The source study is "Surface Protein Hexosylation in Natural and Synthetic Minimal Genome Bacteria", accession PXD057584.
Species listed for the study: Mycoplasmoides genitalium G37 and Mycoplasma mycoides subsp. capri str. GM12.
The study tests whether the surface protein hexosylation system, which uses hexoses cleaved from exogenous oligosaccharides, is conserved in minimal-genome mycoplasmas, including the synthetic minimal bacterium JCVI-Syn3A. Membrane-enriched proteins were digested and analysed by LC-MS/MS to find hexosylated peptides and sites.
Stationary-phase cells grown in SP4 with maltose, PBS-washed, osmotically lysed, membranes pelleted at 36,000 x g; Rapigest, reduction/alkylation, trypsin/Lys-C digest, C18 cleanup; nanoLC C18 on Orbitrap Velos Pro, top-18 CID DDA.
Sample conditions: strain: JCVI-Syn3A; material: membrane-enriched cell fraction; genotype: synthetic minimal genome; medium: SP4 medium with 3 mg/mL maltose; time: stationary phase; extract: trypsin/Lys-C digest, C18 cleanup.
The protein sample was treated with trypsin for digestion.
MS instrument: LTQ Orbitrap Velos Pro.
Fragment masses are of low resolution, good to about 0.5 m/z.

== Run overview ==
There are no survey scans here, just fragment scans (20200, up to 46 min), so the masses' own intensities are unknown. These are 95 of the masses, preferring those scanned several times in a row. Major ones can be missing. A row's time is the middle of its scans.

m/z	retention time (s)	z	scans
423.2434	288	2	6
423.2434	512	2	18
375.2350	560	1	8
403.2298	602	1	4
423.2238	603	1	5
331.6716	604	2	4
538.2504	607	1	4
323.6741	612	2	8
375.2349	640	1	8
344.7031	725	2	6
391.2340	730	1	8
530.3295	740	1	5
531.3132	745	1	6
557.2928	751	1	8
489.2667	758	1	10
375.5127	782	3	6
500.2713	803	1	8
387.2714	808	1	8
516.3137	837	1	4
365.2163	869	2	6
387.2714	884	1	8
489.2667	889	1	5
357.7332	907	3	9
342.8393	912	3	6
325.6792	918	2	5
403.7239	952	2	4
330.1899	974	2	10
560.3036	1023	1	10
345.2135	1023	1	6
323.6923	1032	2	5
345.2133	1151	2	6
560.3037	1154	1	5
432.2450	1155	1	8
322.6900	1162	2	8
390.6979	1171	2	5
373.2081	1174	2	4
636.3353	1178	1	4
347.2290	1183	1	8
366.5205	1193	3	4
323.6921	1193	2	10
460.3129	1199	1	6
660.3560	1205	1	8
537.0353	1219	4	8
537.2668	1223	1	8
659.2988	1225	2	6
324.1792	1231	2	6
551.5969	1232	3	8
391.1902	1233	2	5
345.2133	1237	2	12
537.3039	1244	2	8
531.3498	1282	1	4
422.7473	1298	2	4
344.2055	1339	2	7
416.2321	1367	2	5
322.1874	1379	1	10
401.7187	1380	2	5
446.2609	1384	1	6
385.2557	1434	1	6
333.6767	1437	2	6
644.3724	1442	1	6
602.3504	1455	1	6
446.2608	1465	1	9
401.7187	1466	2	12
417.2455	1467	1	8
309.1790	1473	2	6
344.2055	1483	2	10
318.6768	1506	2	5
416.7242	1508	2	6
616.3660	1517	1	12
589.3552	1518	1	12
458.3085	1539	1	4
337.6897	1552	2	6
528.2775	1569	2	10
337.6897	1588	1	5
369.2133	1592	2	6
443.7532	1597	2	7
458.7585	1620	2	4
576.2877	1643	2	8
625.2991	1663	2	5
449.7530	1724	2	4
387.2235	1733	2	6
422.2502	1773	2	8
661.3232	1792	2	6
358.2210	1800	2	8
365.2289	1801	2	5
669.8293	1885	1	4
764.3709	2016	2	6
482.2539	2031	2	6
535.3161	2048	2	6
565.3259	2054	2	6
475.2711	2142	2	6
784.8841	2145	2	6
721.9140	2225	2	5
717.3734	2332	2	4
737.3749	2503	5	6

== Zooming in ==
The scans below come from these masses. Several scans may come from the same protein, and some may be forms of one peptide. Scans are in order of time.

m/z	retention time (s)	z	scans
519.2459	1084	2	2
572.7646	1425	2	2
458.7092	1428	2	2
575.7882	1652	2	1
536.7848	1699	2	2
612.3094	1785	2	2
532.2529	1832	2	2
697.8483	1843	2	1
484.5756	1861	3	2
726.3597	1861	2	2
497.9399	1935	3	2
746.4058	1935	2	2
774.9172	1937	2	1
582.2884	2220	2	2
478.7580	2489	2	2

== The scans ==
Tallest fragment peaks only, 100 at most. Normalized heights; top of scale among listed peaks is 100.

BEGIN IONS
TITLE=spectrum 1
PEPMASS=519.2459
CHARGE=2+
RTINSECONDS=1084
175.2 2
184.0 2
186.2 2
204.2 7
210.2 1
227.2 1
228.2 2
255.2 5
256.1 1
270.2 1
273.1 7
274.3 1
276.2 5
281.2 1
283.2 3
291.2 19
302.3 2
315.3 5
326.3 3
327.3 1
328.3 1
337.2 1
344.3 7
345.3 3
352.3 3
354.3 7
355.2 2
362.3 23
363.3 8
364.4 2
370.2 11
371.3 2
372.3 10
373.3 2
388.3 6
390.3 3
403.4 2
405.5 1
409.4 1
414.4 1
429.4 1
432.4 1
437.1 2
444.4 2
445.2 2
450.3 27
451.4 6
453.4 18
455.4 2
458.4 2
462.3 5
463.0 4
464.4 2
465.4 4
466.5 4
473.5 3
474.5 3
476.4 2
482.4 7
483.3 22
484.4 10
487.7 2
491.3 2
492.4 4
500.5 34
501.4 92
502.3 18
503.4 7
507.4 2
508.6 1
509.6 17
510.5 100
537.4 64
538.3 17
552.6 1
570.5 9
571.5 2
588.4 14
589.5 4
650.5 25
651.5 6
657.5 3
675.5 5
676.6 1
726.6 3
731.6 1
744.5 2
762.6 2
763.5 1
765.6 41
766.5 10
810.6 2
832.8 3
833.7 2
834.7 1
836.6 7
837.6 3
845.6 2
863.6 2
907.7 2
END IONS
Peptide matches:
1. GGSADLSSSTR, probability 0.99
Protein: Transketolase (tkt, A0AAE2EHI4, Mycoplasma mycoides)
Peaks accounted for: 510.5: precursor-H2O++ | 501.4: b(6) | 537.4: y(5) | 765.6: y(7) | 450.3: y(4) | 650.5: y(6) | 483.3: b(6)-H2O | 502.3: b(6) iso1 | 453.4: y(9)-H2O++ | 538.3: y(5) iso1 | 588.4: b(7) | 370.2: b(5)-H2O | 766.5: y(7) iso1 | 484.4: b(6)-H2O iso1 | 570.5: b(7)-H2O | 363.3: y(3) | 836.6: y(8) | 388.3: b(5) | 651.5: y(6) iso1 | 451.4: y(4) iso1 | 255.2: b(4)-H2O | 276.2: y(2) | 675.5: b(8) | 589.5: b(7) iso1 | 657.5: b(8)-H2O | 837.6: y(8) iso1 | 762.6: b(9) | 571.5: b(7)-H2O iso1 | 744.5: b(9)-H2O | 371.3: b(5)-H2O iso1 | 364.4: y(3) iso1 | 676.6: b(8) iso1 | 763.5: b(9) iso1

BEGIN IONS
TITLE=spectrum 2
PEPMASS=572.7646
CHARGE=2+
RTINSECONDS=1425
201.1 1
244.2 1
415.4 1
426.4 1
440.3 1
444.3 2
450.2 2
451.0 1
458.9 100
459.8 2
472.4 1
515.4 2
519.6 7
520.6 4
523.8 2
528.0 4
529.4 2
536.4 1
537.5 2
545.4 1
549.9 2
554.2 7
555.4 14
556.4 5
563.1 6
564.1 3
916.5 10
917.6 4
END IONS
Peptide matches:
1. DIPNNDEATR, probability 0.90
Protein: Transketolase (tkt, A0AAE2EHI4, Mycoplasma mycoides)
Peaks accounted for: 458.9: y(8)++ | 916.5: y(8) | 554.2: b(5) | 917.6: y(8) iso1

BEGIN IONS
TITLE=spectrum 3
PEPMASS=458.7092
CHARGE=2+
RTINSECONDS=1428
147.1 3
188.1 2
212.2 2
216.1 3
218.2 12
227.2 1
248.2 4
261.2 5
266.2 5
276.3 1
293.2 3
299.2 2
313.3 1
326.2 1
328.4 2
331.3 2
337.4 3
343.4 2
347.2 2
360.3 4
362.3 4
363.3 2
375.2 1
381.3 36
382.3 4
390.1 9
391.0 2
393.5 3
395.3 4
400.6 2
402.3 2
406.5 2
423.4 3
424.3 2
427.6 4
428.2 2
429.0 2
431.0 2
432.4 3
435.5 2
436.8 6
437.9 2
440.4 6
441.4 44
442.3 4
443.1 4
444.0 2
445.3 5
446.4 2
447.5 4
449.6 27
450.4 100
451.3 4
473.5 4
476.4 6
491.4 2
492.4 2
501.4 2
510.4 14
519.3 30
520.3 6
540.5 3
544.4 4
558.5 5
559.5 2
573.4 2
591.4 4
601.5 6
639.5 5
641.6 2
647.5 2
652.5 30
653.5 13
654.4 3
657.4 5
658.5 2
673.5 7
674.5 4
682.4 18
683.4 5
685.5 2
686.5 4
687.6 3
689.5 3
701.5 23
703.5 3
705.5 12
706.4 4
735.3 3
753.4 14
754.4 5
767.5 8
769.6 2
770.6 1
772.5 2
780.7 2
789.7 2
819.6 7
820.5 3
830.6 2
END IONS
Peptide matches:
1. PNNDEATR, probability 0.95
Protein: Transketolase (tkt, A0AAE2EHI4, Mycoplasma mycoides)
Peaks accounted for: 441.4: b(4) | 449.6: precursor-H2O++ | 705.5: y(6) | 819.6: y(7) | 476.4: y(4) | 706.4: y(6) iso1 | 591.4: y(5) | 442.3: b(4) iso1 | 423.4: b(4)-H2O | 820.5: y(7) iso1 | 347.2: y(3)

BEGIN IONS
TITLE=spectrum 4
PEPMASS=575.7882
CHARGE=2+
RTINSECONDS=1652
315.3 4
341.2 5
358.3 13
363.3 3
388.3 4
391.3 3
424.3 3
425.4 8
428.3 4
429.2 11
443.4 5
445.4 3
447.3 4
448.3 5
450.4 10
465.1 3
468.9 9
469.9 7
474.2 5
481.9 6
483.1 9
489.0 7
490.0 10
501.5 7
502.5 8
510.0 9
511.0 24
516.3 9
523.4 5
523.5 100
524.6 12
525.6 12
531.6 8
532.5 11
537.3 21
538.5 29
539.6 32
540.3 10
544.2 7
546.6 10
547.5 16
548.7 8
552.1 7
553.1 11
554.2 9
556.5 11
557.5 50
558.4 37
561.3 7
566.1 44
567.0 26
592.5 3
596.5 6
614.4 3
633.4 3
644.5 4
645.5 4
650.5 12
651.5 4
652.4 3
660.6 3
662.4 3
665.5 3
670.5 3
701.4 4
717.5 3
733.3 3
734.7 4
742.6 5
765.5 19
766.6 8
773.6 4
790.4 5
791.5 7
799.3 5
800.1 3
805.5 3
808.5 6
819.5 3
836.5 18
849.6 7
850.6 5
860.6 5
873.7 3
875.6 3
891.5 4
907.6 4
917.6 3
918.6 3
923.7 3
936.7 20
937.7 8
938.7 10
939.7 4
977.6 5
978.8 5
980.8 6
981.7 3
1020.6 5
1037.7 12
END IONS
Against scan 1, this peptide measures about 113.08 Da heavier. The peaks in common include that scan's y(3), y(4), y(5), y(6), y(7) and y(8). Shifted by that mass: scan 1's b(6) to 614.4 (b(7) here), b(7) to 701.4 (b(8) here), b(9) to 875.6 (b(10) here).
Peptide matches:
1. IGGSADLSSSTR, probability 0.99
Protein: Transketolase (tkt, A0AAE2EHI4, Mycoplasma mycoides)
Peaks accounted for: 537.3: y(5) | 765.5: y(7) | 836.5: y(8) | 358.3: a(5) | 1037.7: y(11) | 650.5: y(6) | 450.4: y(4) | 766.6: y(7) iso1 | 596.5: b(7)-H2O | 651.5: y(6) iso1 | 701.4: b(8) | 315.3: b(4) | 923.7: y(9) | 614.4: b(7) | 875.6: b(10) | 363.3: y(3)

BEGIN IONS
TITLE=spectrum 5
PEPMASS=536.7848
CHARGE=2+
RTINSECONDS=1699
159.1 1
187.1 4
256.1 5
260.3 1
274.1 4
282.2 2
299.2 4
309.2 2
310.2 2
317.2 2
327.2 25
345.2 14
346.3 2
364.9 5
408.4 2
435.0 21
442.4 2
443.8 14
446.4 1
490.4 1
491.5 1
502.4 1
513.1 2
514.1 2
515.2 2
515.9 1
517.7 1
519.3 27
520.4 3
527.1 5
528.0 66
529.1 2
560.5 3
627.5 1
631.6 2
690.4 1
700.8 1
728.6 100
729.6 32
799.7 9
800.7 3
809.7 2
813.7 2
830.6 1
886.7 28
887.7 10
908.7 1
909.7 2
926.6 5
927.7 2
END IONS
Peptide matches:
1. GESAPANSVIK, probability 0.99
Protein: Transketolase (tkt, A0AAE2EHI4, Mycoplasma mycoides)
Peaks accounted for: 728.6: y(7) | 528.0: precursor-H2O++ | 729.6: y(7) iso1 | 886.7: y(9) | 327.2: b(4)-H2O | 435.0: y(9)-H2O++ | 345.2: b(4) | 443.8: y(9)++ | 887.7: y(9) iso1 | 799.7: y(8) | 364.9: y(7)++ | 256.1: b(3)-H2O | 926.6: b(10) | 187.1: b(2) | 274.1: b(3) | 800.7: y(8) iso1 | 560.5: y(5) | 631.6: y(6) | 909.7: b(10)-NH3 | 927.7: b(10) iso1

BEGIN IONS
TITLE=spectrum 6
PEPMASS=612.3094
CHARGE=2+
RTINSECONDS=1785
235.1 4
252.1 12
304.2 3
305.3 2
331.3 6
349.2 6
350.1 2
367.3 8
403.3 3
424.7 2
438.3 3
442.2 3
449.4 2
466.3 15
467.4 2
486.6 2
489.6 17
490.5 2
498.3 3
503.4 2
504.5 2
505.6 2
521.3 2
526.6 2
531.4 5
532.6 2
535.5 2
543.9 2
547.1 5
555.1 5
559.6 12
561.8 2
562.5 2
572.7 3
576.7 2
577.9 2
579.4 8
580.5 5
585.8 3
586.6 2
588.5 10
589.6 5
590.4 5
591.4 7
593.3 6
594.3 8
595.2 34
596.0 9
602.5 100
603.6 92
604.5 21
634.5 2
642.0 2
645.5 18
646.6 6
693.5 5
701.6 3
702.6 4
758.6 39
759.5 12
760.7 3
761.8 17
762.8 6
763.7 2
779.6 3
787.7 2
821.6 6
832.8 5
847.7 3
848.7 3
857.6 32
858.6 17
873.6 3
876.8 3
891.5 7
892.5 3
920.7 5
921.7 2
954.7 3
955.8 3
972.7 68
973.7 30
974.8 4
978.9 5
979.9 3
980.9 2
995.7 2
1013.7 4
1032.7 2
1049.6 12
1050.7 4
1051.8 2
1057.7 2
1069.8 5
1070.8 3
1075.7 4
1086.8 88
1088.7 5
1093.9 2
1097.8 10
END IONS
Peptide matches:
1. HNDVLNQVER, probability 0.99
Protein: Transketolase (tkt, A0AAE2EHI4, Mycoplasma mycoides)
Peaks accounted for: 1086.8: y(9) | 972.7: y(8) | 758.6: y(6) | 857.6: y(7) | 973.7: y(8) iso1 | 645.5: y(5) | 858.6: y(7) iso1 | 466.3: b(4) | 759.5: y(6) iso1 | 1049.6: b(9) | 252.1: b(2) | 579.4: b(5) | 367.3: b(3) | 349.2: b(3)-H2O | 646.6: y(5) iso1 | 821.6: b(7) | 920.7: b(8) | 693.5: b(6) | 531.4: y(4) | 1050.7: b(9) iso1 | 954.7: y(8)-H2O | 438.3: a(4) | 403.3: y(3) | 304.2: y(2) | 1032.7: b(9)-NH3 | 921.7: b(8) iso1 | 350.1: b(3)-H2O iso1 | 562.5: b(5)-NH3 | 467.4: b(4) iso1 | 449.4: b(4)-NH3

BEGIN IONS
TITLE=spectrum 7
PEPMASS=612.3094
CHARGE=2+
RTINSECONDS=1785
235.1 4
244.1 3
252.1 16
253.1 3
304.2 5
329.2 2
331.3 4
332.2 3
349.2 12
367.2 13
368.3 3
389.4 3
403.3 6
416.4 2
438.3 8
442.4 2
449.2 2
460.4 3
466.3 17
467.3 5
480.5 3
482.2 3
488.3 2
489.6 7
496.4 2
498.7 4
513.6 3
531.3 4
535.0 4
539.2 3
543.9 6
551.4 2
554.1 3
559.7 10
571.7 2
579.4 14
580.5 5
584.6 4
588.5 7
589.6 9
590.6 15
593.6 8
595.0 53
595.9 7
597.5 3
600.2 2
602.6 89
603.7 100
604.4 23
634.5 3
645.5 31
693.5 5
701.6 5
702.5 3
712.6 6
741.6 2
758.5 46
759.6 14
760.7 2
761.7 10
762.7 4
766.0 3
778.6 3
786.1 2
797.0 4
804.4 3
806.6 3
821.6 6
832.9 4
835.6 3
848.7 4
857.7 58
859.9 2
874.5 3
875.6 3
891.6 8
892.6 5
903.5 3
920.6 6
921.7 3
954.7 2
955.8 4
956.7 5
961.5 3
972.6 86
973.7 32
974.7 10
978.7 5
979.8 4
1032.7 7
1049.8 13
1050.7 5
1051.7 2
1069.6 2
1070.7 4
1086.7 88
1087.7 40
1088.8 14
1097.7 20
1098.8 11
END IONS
Same precursor as scan 6 and at about the same time. The peaks in common include scan 6's y(2), y(3), y(4), y(5), y(6), y(7), y(8) and y(9).
Peptide matches:
1. HNDVLNQVER, probability 0.99
Protein: Transketolase (tkt, A0AAE2EHI4, Mycoplasma mycoides)
Peaks accounted for: 603.7: precursor-H2O++ | 1086.7: y(9) | 972.6: y(8) | 857.7: y(7) | 758.5: y(6) | 1087.7: y(9) iso1 | 973.7: y(8) iso1 | 645.5: y(5) | 466.3: b(4) | 252.1: b(2) | 579.4: b(5) | 759.6: y(6) iso1 | 367.2: b(3) | 1049.8: b(9) | 349.2: b(3)-H2O | 438.3: a(4) | 403.3: y(3) | 920.6: b(8) | 821.6: b(7) | 304.2: y(2) | 467.3: b(4) iso1 | 580.5: b(5) iso1 | 693.5: b(6) | 1050.7: b(9) iso1 | 531.3: y(4) | 235.1: b(2)-NH3 | 368.3: b(3) iso1 | 921.7: b(8) iso1 | 903.5: b(8)-NH3 | 1069.6: y(9)-NH3

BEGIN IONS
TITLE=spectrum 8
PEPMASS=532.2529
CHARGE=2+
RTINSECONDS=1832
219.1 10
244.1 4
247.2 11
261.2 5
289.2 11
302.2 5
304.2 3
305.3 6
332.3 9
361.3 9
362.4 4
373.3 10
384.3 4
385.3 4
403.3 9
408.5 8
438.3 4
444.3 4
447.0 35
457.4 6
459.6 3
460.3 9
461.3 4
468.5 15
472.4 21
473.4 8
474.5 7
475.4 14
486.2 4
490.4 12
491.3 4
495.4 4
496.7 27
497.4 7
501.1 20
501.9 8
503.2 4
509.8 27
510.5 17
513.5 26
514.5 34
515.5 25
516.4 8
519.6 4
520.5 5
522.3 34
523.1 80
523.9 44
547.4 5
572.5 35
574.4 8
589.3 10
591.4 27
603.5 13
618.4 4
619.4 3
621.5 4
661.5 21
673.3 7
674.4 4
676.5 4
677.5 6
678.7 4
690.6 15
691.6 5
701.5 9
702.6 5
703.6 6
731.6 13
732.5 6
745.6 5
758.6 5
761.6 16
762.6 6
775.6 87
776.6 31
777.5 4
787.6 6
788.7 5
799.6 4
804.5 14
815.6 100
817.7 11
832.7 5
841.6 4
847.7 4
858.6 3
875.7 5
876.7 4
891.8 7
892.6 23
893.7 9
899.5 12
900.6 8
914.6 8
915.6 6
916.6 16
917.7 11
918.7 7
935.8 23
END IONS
Peptide matches:
1. (cam)-AC(cam)NWNTIK, probability 0.85
Protein: Transketolase (tkt, A0AAE2EHI4, Mycoplasma mycoides)
Peaks accounted for: 775.6: y(6) | 523.1: precursor-H2O++ | 776.6: y(6) iso1 | 935.8: y(7) | 661.5: y(5) | 468.5: y(7)++ | 804.5: b(6) | 475.4: y(4) | 899.5: b(7)-H2O | 289.2: b(2) | 589.3: b(4) | 361.3: y(3) | 403.3: b(3) | 457.4: y(4)-H2O | 261.2: a(2) | 385.3: b(3)-H2O

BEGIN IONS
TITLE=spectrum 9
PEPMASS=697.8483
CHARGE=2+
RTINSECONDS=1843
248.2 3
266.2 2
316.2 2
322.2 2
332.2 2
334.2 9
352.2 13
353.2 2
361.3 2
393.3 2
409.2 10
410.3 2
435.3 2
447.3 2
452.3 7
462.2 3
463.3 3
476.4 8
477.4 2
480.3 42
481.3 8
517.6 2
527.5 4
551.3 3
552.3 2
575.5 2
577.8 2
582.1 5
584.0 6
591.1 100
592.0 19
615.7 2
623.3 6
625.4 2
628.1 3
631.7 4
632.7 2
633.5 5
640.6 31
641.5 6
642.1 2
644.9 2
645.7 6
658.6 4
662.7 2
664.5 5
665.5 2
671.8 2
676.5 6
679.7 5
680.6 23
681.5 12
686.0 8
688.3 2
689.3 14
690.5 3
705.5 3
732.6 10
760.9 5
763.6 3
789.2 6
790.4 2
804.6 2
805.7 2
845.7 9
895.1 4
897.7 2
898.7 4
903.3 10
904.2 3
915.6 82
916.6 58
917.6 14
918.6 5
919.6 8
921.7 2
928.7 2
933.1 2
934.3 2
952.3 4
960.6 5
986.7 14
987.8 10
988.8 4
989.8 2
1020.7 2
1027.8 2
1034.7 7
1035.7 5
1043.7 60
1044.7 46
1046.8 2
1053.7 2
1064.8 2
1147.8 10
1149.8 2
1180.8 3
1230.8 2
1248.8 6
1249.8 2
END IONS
Peptide matches:
1. DVHGAPLNDDITK, probability 0.99
Protein: Transketolase (tkt, A0AAE2EHI4, Mycoplasma mycoides)
Peaks accounted for: 591.1: y(11)++ | 915.6: y(8) | 1043.7: y(10) | 916.6: y(8) iso1 | 1044.7: y(10) iso1 | 480.3: b(5) | 640.6: y(12)++ | 986.7: y(9) | 689.3: precursor-H2O++ | 352.2: b(3) | 409.2: b(4) | 1147.8: b(11) | 987.8: y(9) iso1 | 334.2: b(3)-H2O | 919.6: b(9) | 476.4: y(4) | 481.3: b(5) iso1 | 452.3: a(5) | 1034.7: b(10) | 1248.8: b(12) | 1035.7: b(10) iso1 | 462.2: b(5)-H2O | 1180.8: y(11) | 248.2: y(2) | 705.5: y(6) | 361.3: y(3) | 897.7: y(8)-H2O | 1249.8: b(12) iso1 | 410.3: b(4) iso1 | 353.2: b(3) iso1 | 1230.8: b(12)-H2O | 477.4: y(4) iso1

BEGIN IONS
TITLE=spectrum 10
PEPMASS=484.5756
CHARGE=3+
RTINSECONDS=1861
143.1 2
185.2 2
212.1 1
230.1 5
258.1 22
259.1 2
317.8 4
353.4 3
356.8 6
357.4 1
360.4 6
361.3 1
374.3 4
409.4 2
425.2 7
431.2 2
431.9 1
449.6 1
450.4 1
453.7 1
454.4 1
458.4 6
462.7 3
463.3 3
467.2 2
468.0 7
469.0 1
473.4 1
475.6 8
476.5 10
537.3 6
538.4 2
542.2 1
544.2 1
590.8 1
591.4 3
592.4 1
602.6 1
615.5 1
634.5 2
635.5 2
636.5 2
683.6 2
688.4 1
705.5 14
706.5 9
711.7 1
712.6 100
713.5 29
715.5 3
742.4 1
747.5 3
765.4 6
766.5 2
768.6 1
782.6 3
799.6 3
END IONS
Against scan 9, this peptide measures about 57.02 Da heavier. Recurring here: that scan's y(4) and y(6). Shifted by that mass: that scan's b(5) to 537.3.
Peptide matches:
1. (cam)-DVHGAPLNDDITK, probability 0.55
2. D(cam)VHGAPLNDDITK, probability 0.10
3. DVH(cam)GAPLNDDITK, probability 0.05
Positional isomers that this scan does not fully resolve.
Protein: Transketolase (tkt, A0AAE2EHI4, Mycoplasma mycoides), if the peptide is right
Peaks accounted for (first sequence): 705.5: y(6) | 476.5: y(4) | 537.3: b(5) | 317.8: b(6)++ | 374.3: b(7)++ | 747.5: b(7) | 591.4: y(5) | 353.4: y(6)++ | 634.5: b(6) | 538.4: b(5) iso1

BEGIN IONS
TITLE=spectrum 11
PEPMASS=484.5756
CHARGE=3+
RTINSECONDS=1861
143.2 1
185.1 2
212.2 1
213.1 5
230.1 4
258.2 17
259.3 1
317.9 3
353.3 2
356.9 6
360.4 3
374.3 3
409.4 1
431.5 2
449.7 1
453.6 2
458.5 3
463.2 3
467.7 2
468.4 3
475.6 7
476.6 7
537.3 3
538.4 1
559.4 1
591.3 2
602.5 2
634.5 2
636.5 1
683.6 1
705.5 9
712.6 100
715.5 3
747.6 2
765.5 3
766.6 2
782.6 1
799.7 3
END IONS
Peptide matches:
1. (cam)-DVHGAPLNDDITK, probability 0.55
2. DVH(cam)GAPLNDDITK, probability 0.15
Positional isomers that this scan does not fully resolve.
Protein: Transketolase (tkt, A0AAE2EHI4, Mycoplasma mycoides), if the peptide is right
Peaks accounted for (first sequence): 705.5: y(6) | 374.3: b(7)++ | 317.9: b(6)++ | 537.3: b(5) | 353.3: y(6)++ | 634.5: b(6) | 538.4: b(5) iso1

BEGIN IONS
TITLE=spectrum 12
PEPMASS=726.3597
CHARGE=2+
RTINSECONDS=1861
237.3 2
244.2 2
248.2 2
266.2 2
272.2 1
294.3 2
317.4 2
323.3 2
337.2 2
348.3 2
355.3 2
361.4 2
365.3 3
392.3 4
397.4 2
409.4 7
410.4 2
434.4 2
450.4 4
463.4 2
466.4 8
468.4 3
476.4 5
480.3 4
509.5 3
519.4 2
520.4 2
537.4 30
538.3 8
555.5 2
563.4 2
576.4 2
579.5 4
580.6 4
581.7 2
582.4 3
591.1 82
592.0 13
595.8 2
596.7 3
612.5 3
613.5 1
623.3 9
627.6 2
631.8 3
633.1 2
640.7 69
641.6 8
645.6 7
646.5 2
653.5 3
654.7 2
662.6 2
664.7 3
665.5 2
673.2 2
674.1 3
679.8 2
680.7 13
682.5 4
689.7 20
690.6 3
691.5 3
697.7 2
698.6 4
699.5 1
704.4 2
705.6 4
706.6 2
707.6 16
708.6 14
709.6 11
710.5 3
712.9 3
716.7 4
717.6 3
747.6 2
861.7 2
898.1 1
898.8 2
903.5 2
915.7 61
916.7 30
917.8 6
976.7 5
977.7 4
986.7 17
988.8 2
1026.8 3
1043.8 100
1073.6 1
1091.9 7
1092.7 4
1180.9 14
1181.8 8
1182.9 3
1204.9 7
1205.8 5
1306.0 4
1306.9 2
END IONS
Against scan 9, the neutral mass is about 57.02 Da heavier. Recurring here: that scan's y(4), y(6), y(8), y(9), y(10), y(11), y(11)++ and y(12)++. Shifted by that mass: that scan's b(3) to 409.4, b(4) to 466.4, b(5) to 537.4, b(9) to 976.7, b(11) to 1204.9.
Peptide matches:
1. (cam)-DVHGAPLNDDITK, probability 0.75
2. D(cam)VHGAPLNDDITK, probability 0.10
Positional isomers that this scan does not fully resolve.
Protein: Transketolase (tkt, A0AAE2EHI4, Mycoplasma mycoides)
Peaks accounted for (first sequence): 1043.8: y(10) | 591.1: y(11)++ | 640.7: y(12)++ | 915.7: y(8) | 537.4: b(5) | 916.7: y(8) iso1 | 986.7: y(9) | 1180.9: y(11) | 466.4: b(4) | 538.3: b(5) iso1 | 1181.8: y(11) iso1 | 1204.9: b(11) | 409.4: b(3) | 976.7: b(9) | 476.4: y(4) | 1205.8: b(11) iso1 | 705.6: y(6) | 509.5: a(5) | 1026.8: y(10)-NH3 | 410.4: b(3) iso1 | 519.4: b(5)-H2O | 361.4: y(3) | 747.6: b(7) | 706.6: y(6) iso1

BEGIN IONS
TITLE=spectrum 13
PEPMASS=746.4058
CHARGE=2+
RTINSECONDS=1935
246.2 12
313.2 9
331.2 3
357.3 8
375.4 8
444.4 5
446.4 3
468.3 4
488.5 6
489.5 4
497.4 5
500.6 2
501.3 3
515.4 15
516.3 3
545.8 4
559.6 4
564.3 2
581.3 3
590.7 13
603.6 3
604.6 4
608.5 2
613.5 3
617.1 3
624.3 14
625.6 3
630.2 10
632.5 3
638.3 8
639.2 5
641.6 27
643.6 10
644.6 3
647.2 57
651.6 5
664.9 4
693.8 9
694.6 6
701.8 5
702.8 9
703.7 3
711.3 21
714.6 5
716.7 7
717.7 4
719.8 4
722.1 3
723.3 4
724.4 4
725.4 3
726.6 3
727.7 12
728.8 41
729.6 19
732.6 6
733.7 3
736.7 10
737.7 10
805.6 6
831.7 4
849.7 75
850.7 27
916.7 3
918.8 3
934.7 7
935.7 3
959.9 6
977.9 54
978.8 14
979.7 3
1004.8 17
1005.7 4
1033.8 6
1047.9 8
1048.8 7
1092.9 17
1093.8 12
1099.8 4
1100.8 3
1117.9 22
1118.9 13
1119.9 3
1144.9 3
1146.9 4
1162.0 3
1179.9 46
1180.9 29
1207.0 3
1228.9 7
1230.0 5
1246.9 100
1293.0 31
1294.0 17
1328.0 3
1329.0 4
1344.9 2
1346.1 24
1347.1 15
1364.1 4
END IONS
Peptide matches:
1. AQLSDKPTYIEVK, probability 0.99
Protein: Transketolase (tkt, A0AAE2EHI4, Mycoplasma mycoides)
Peaks accounted for: 1246.9: b(11) | 849.7: y(7) | 647.2: y(11)++ | 977.9: y(8) | 1179.9: y(10) | 1293.0: y(11) | 1180.9: y(10) iso1 | 850.7: y(7) iso1 | 1346.1: b(12) | 1117.9: b(10) | 711.3: y(12)++ | 1294.0: y(11) iso1 | 1092.9: y(9) | 1004.8: b(9) | 515.4: b(5) | 1347.1: b(12) iso1 | 978.8: y(8) iso1 | 624.3: b(11)++ | 590.7: y(10)++ | 1118.9: b(10) iso1 | 1093.8: y(9) iso1 | 737.7: precursor-H2O++ | 643.6: b(6) | 638.3: y(11)-H2O++ | 375.4: y(3) | 1228.9: b(11)-H2O | 488.5: y(4) | 651.6: y(5) | 497.4: b(5)-H2O | 1099.8: b(10)-H2O | 831.7: y(7)-H2O | 1329.0: b(12)-NH3 | 1005.7: b(9) iso1 | 1328.0: b(12)-H2O | 625.6: b(6)-H2O | 516.3: b(5) iso1 | 644.6: b(6) iso1

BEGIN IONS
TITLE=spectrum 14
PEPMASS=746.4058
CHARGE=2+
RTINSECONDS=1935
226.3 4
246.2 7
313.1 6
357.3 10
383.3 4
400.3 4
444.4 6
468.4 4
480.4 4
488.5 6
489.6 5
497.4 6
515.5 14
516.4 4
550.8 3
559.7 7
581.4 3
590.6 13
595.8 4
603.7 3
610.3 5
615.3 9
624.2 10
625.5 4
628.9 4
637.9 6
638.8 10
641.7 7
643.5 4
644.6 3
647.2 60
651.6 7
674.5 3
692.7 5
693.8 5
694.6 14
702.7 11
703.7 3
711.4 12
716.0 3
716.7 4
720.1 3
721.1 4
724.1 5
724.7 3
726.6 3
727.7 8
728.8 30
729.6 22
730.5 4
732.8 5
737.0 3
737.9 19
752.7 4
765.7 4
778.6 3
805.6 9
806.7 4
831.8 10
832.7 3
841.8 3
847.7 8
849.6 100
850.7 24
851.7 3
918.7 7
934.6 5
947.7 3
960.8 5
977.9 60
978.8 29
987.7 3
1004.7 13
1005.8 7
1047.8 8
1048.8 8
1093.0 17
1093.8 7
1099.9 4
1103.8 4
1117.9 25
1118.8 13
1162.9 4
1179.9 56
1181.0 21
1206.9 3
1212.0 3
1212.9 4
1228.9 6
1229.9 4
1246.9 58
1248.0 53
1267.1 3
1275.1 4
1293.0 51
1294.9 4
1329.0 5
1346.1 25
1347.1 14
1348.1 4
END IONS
Same precursor as scan 13 and at about the same time. Shared peaks include that scan's y(7), y(8), y(9), y(10), y(10)++, y(11), y(11)++ and y(12)++.
Peptide matches:
1. AQLSDKPTYIEVK, probability 0.99
Protein: Transketolase (tkt, A0AAE2EHI4, Mycoplasma mycoides)
Peaks accounted for: 849.6: y(7) | 977.9: y(8) | 647.2: y(11)++ | 1246.9: b(11) | 1179.9: y(10) | 1248.0: b(11) iso1 | 1293.0: y(11) | 978.8: y(8) iso1 | 1117.9: b(10) | 1346.1: b(12) | 850.7: y(7) iso1 | 1181.0: y(10) iso1 | 737.9: precursor-H2O++ | 1093.0: y(9) | 1347.1: b(12) iso1 | 515.5: b(5) | 1118.8: b(10) iso1 | 590.6: y(10)++ | 1004.7: b(9) | 711.4: y(12)++ | 831.8: y(7)-H2O | 624.2: b(11)++ | 1005.8: b(9) iso1 | 1093.8: y(9) iso1 | 651.6: y(5) | 1228.9: b(11)-H2O | 497.4: b(5)-H2O | 960.8: y(8)-NH3 | 1329.0: b(12)-NH3 | 1162.9: y(10)-NH3 | 752.7: y(6) | 1099.9: b(10)-H2O | 516.4: b(5) iso1 | 987.7: b(9)-NH3 | 841.8: b(8)

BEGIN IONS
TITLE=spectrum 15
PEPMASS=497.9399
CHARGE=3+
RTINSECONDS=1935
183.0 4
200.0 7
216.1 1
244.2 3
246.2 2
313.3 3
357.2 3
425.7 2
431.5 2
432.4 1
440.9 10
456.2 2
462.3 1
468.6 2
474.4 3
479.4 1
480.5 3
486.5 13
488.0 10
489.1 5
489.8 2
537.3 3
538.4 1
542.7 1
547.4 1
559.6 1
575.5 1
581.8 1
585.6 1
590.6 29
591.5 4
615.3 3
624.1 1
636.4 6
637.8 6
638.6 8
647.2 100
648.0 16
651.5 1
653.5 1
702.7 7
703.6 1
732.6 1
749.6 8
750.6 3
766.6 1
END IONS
The same neutral mass as scan 13, at another charge and at about the same time. Recurring here: that scan's y(4), y(10)++ and y(11)++.
Peptide matches:
1. AQLSDKPTYIEVK, probability 0.99
Protein: Transketolase (tkt, A0AAE2EHI4, Mycoplasma mycoides)
Peaks accounted for: 647.2: y(11)++ | 590.6: y(10)++ | 488.0: y(4) | 638.6: y(11)-NH3++ | 200.0: b(2) | 637.8: y(11)-H2O++ | 183.0: b(2)-NH3 | 357.2: y(3)-H2O | 474.4: y(12)+++

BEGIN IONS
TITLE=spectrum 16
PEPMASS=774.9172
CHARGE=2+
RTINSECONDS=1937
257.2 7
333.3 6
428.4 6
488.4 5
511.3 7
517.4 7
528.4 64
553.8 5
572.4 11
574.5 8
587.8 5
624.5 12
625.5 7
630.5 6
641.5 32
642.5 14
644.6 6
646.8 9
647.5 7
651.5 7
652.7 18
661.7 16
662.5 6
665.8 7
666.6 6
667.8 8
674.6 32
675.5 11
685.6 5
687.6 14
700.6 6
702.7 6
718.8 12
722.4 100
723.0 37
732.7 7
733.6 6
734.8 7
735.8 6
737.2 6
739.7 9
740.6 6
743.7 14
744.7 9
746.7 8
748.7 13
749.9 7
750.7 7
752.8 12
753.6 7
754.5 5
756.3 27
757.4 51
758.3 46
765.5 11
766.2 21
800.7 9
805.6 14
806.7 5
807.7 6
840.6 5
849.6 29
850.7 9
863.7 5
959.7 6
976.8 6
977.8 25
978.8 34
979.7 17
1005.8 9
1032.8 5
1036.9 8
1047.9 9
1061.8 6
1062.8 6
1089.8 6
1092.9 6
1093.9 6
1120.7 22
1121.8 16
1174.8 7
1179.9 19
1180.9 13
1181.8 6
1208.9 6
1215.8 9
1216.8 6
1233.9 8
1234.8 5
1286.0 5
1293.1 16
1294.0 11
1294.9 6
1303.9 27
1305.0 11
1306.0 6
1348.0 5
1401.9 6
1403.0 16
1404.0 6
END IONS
Compared with scan 13, the neutral mass is about 57.02 Da heavier. Shared peaks include scan 13's y(4), y(5), y(7), y(8), y(9), y(10) and y(11). Shifted by that mass: scan 13's b(5) to 572.4, b(6) to 700.6, b(9) to 1061.8, b(10) to 1174.8, b(11) to 1303.9.
Peptide matches:
1. (cam)-AQLSDKPTYIEVK, probability 0.60
Protein: Transketolase (tkt, A0AAE2EHI4, Mycoplasma mycoides), if the peptide is right
Peaks accounted for: 849.6: y(7) | 1303.9: b(11) | 977.8: y(8) | 766.2: precursor-H2O++ | 1179.9: y(10) | 652.7: b(11)++ | 1293.1: y(11) | 1403.0: b(12) | 1180.9: y(10) iso1 | 752.8: y(6) | 1294.0: y(11) iso1 | 572.4: b(5) | 1305.0: b(11) iso1 | 850.7: y(7) iso1 | 257.2: b(2) | 651.5: y(5) | 753.6: y(6) iso1 | 1174.8: b(10) | 1092.9: y(9) | 959.7: y(8)-H2O | 700.6: b(6) | 1061.8: b(9) | 1286.0: b(11)-H2O | 488.4: y(4)

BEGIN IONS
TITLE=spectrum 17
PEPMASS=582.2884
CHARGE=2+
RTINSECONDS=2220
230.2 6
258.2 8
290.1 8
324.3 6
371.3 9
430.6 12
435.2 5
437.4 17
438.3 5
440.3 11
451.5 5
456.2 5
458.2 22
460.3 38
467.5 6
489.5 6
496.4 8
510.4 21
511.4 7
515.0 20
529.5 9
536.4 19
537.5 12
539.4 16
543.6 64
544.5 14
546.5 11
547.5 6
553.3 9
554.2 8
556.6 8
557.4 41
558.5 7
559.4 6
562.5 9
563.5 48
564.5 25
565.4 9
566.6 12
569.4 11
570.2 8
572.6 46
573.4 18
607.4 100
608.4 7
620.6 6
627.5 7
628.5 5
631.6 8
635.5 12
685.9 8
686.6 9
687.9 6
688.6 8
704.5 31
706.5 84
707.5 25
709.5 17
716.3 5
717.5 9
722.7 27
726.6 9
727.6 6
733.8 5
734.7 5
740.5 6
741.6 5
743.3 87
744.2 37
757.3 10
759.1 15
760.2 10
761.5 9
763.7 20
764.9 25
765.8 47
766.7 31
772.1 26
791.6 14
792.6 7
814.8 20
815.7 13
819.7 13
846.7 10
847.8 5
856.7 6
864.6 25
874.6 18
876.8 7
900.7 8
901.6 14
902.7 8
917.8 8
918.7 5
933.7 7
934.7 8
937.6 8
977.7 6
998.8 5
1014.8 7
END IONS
Peptide matches:
1. GDDGLVFGIDR, probability 0.99
Protein: Transketolase (tkt, A0AAE2EHI4, Mycoplasma mycoides)
Peaks accounted for: 607.4: y(5) | 743.3: b(8)-H2O | 706.5: y(6) | 557.4: b(6) | 460.3: y(4) | 744.2: b(8)-H2O iso1 | 704.5: b(7) | 707.5: y(6) iso1 | 458.2: b(5) | 874.6: b(9) | 539.4: b(6)-H2O | 819.7: y(7) | 440.3: b(5)-H2O | 290.1: y(2) | 496.4: y(9)++ | 608.4: y(5) iso1 | 558.5: b(6) iso1

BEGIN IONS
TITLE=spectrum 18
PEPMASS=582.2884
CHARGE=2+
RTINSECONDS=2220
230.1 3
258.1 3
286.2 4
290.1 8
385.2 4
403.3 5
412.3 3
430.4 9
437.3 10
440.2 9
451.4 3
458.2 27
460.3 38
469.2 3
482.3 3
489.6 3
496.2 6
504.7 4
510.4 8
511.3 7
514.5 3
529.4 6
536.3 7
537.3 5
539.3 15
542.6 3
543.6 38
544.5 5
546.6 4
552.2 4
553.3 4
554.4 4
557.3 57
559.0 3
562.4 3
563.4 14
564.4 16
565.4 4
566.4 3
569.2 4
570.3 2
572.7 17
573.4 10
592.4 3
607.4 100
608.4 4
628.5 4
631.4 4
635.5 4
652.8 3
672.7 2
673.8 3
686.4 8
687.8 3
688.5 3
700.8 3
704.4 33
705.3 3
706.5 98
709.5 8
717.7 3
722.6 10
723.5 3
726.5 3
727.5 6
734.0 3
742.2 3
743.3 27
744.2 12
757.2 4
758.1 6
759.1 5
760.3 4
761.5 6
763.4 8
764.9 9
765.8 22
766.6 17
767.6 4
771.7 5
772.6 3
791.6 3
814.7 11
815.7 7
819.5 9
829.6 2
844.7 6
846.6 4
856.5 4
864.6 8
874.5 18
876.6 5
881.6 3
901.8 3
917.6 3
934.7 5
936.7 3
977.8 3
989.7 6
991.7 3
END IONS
Same precursor as scan 17 and at about the same time. The peaks in common include scan 17's b(6), b(7), b(9), y(2), y(4), y(5), y(6) and y(7).
Peptide matches:
1. GDDGLVFGIDR, probability 0.99
Protein: Transketolase (tkt, A0AAE2EHI4, Mycoplasma mycoides)
Peaks accounted for: 607.4: y(5) | 706.5: y(6) | 557.3: b(6) | 460.3: y(4) | 704.4: b(7) | 458.2: b(5) | 743.3: b(8)-H2O | 874.5: b(9) | 539.3: b(6)-H2O | 744.2: b(8)-H2O iso1 | 573.4: precursor-H2O++ | 819.5: y(7) | 440.2: b(5)-H2O | 686.4: b(7)-H2O | 290.1: y(2) | 761.5: b(8) | 876.6: y(8) | 403.3: y(3) | 856.5: b(9)-H2O | 385.2: y(3)-H2O | 608.4: y(5) iso1 | 705.3: b(7) iso1

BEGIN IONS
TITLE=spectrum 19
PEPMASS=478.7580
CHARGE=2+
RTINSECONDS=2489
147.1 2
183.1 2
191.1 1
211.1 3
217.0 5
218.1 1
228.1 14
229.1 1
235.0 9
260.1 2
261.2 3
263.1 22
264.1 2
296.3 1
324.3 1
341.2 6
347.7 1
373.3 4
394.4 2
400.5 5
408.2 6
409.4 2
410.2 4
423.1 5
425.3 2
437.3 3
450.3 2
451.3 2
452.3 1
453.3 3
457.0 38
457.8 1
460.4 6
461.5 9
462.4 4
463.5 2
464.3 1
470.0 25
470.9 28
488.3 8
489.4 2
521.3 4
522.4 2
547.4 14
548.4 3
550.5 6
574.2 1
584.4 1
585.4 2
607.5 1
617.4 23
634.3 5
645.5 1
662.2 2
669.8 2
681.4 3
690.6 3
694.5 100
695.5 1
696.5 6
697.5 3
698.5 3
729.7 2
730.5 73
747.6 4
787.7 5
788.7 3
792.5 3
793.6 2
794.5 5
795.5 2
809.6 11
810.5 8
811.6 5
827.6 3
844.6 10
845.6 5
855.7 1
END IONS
Peptide matches:
1. FDFSSLLK, probability 0.99
Protein: Transketolase (tkt, A0AAE2EHI4, Mycoplasma mycoides)
Peaks accounted for: 694.5: y(6) | 470.0: precursor-H2O++ | 263.1: b(2) | 547.4: y(5) | 809.6: y(7) | 235.0: a(2) | 460.4: y(4) | 410.2: b(3) | 373.3: y(3) | 548.4: y(5) iso1 | 695.5: y(6) iso1

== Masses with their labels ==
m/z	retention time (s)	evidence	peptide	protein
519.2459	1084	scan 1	GGSADLSSSTR	tkt
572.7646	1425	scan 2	DIPNNDEATR	tkt
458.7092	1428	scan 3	PNNDEATR	tkt
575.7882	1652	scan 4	IGGSADLSSSTR	tkt
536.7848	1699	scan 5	GESAPANSVIK	tkt
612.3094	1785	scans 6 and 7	HNDVLNQVER	tkt
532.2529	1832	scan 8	(cam)-AC(cam)NWNTIK	tkt
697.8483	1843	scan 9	DVHGAPLNDDITK	tkt
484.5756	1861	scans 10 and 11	(cam)-DVHGAPLNDDITK (uncertain)	tkt, if the peptide is right
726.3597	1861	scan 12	(cam)-DVHGAPLNDDITK (site uncertain)	tkt
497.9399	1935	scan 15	AQLSDKPTYIEVK	tkt
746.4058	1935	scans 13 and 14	AQLSDKPTYIEVK	tkt
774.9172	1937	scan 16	(cam)-AQLSDKPTYIEVK (uncertain)	tkt, if the peptide is right
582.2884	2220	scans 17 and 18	GDDGLVFGIDR	tkt
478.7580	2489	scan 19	FDFSSLLK	tkt

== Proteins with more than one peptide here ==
- Scans 1, 2, 3, 4, 5, 6, 7, 8, 9, 12, 13, 14, 15, 17, 18 and 19: 11 peptides of Transketolase (tkt, A0AAE2EHI4, Mycoplasma mycoides). These scans cover residues 208-215, 232-244, 258-270, 334-351, 369-380, 522-531, 615-625 and 627-637 of its 656 residues. Scans 10, 11 and 16 may belong here too.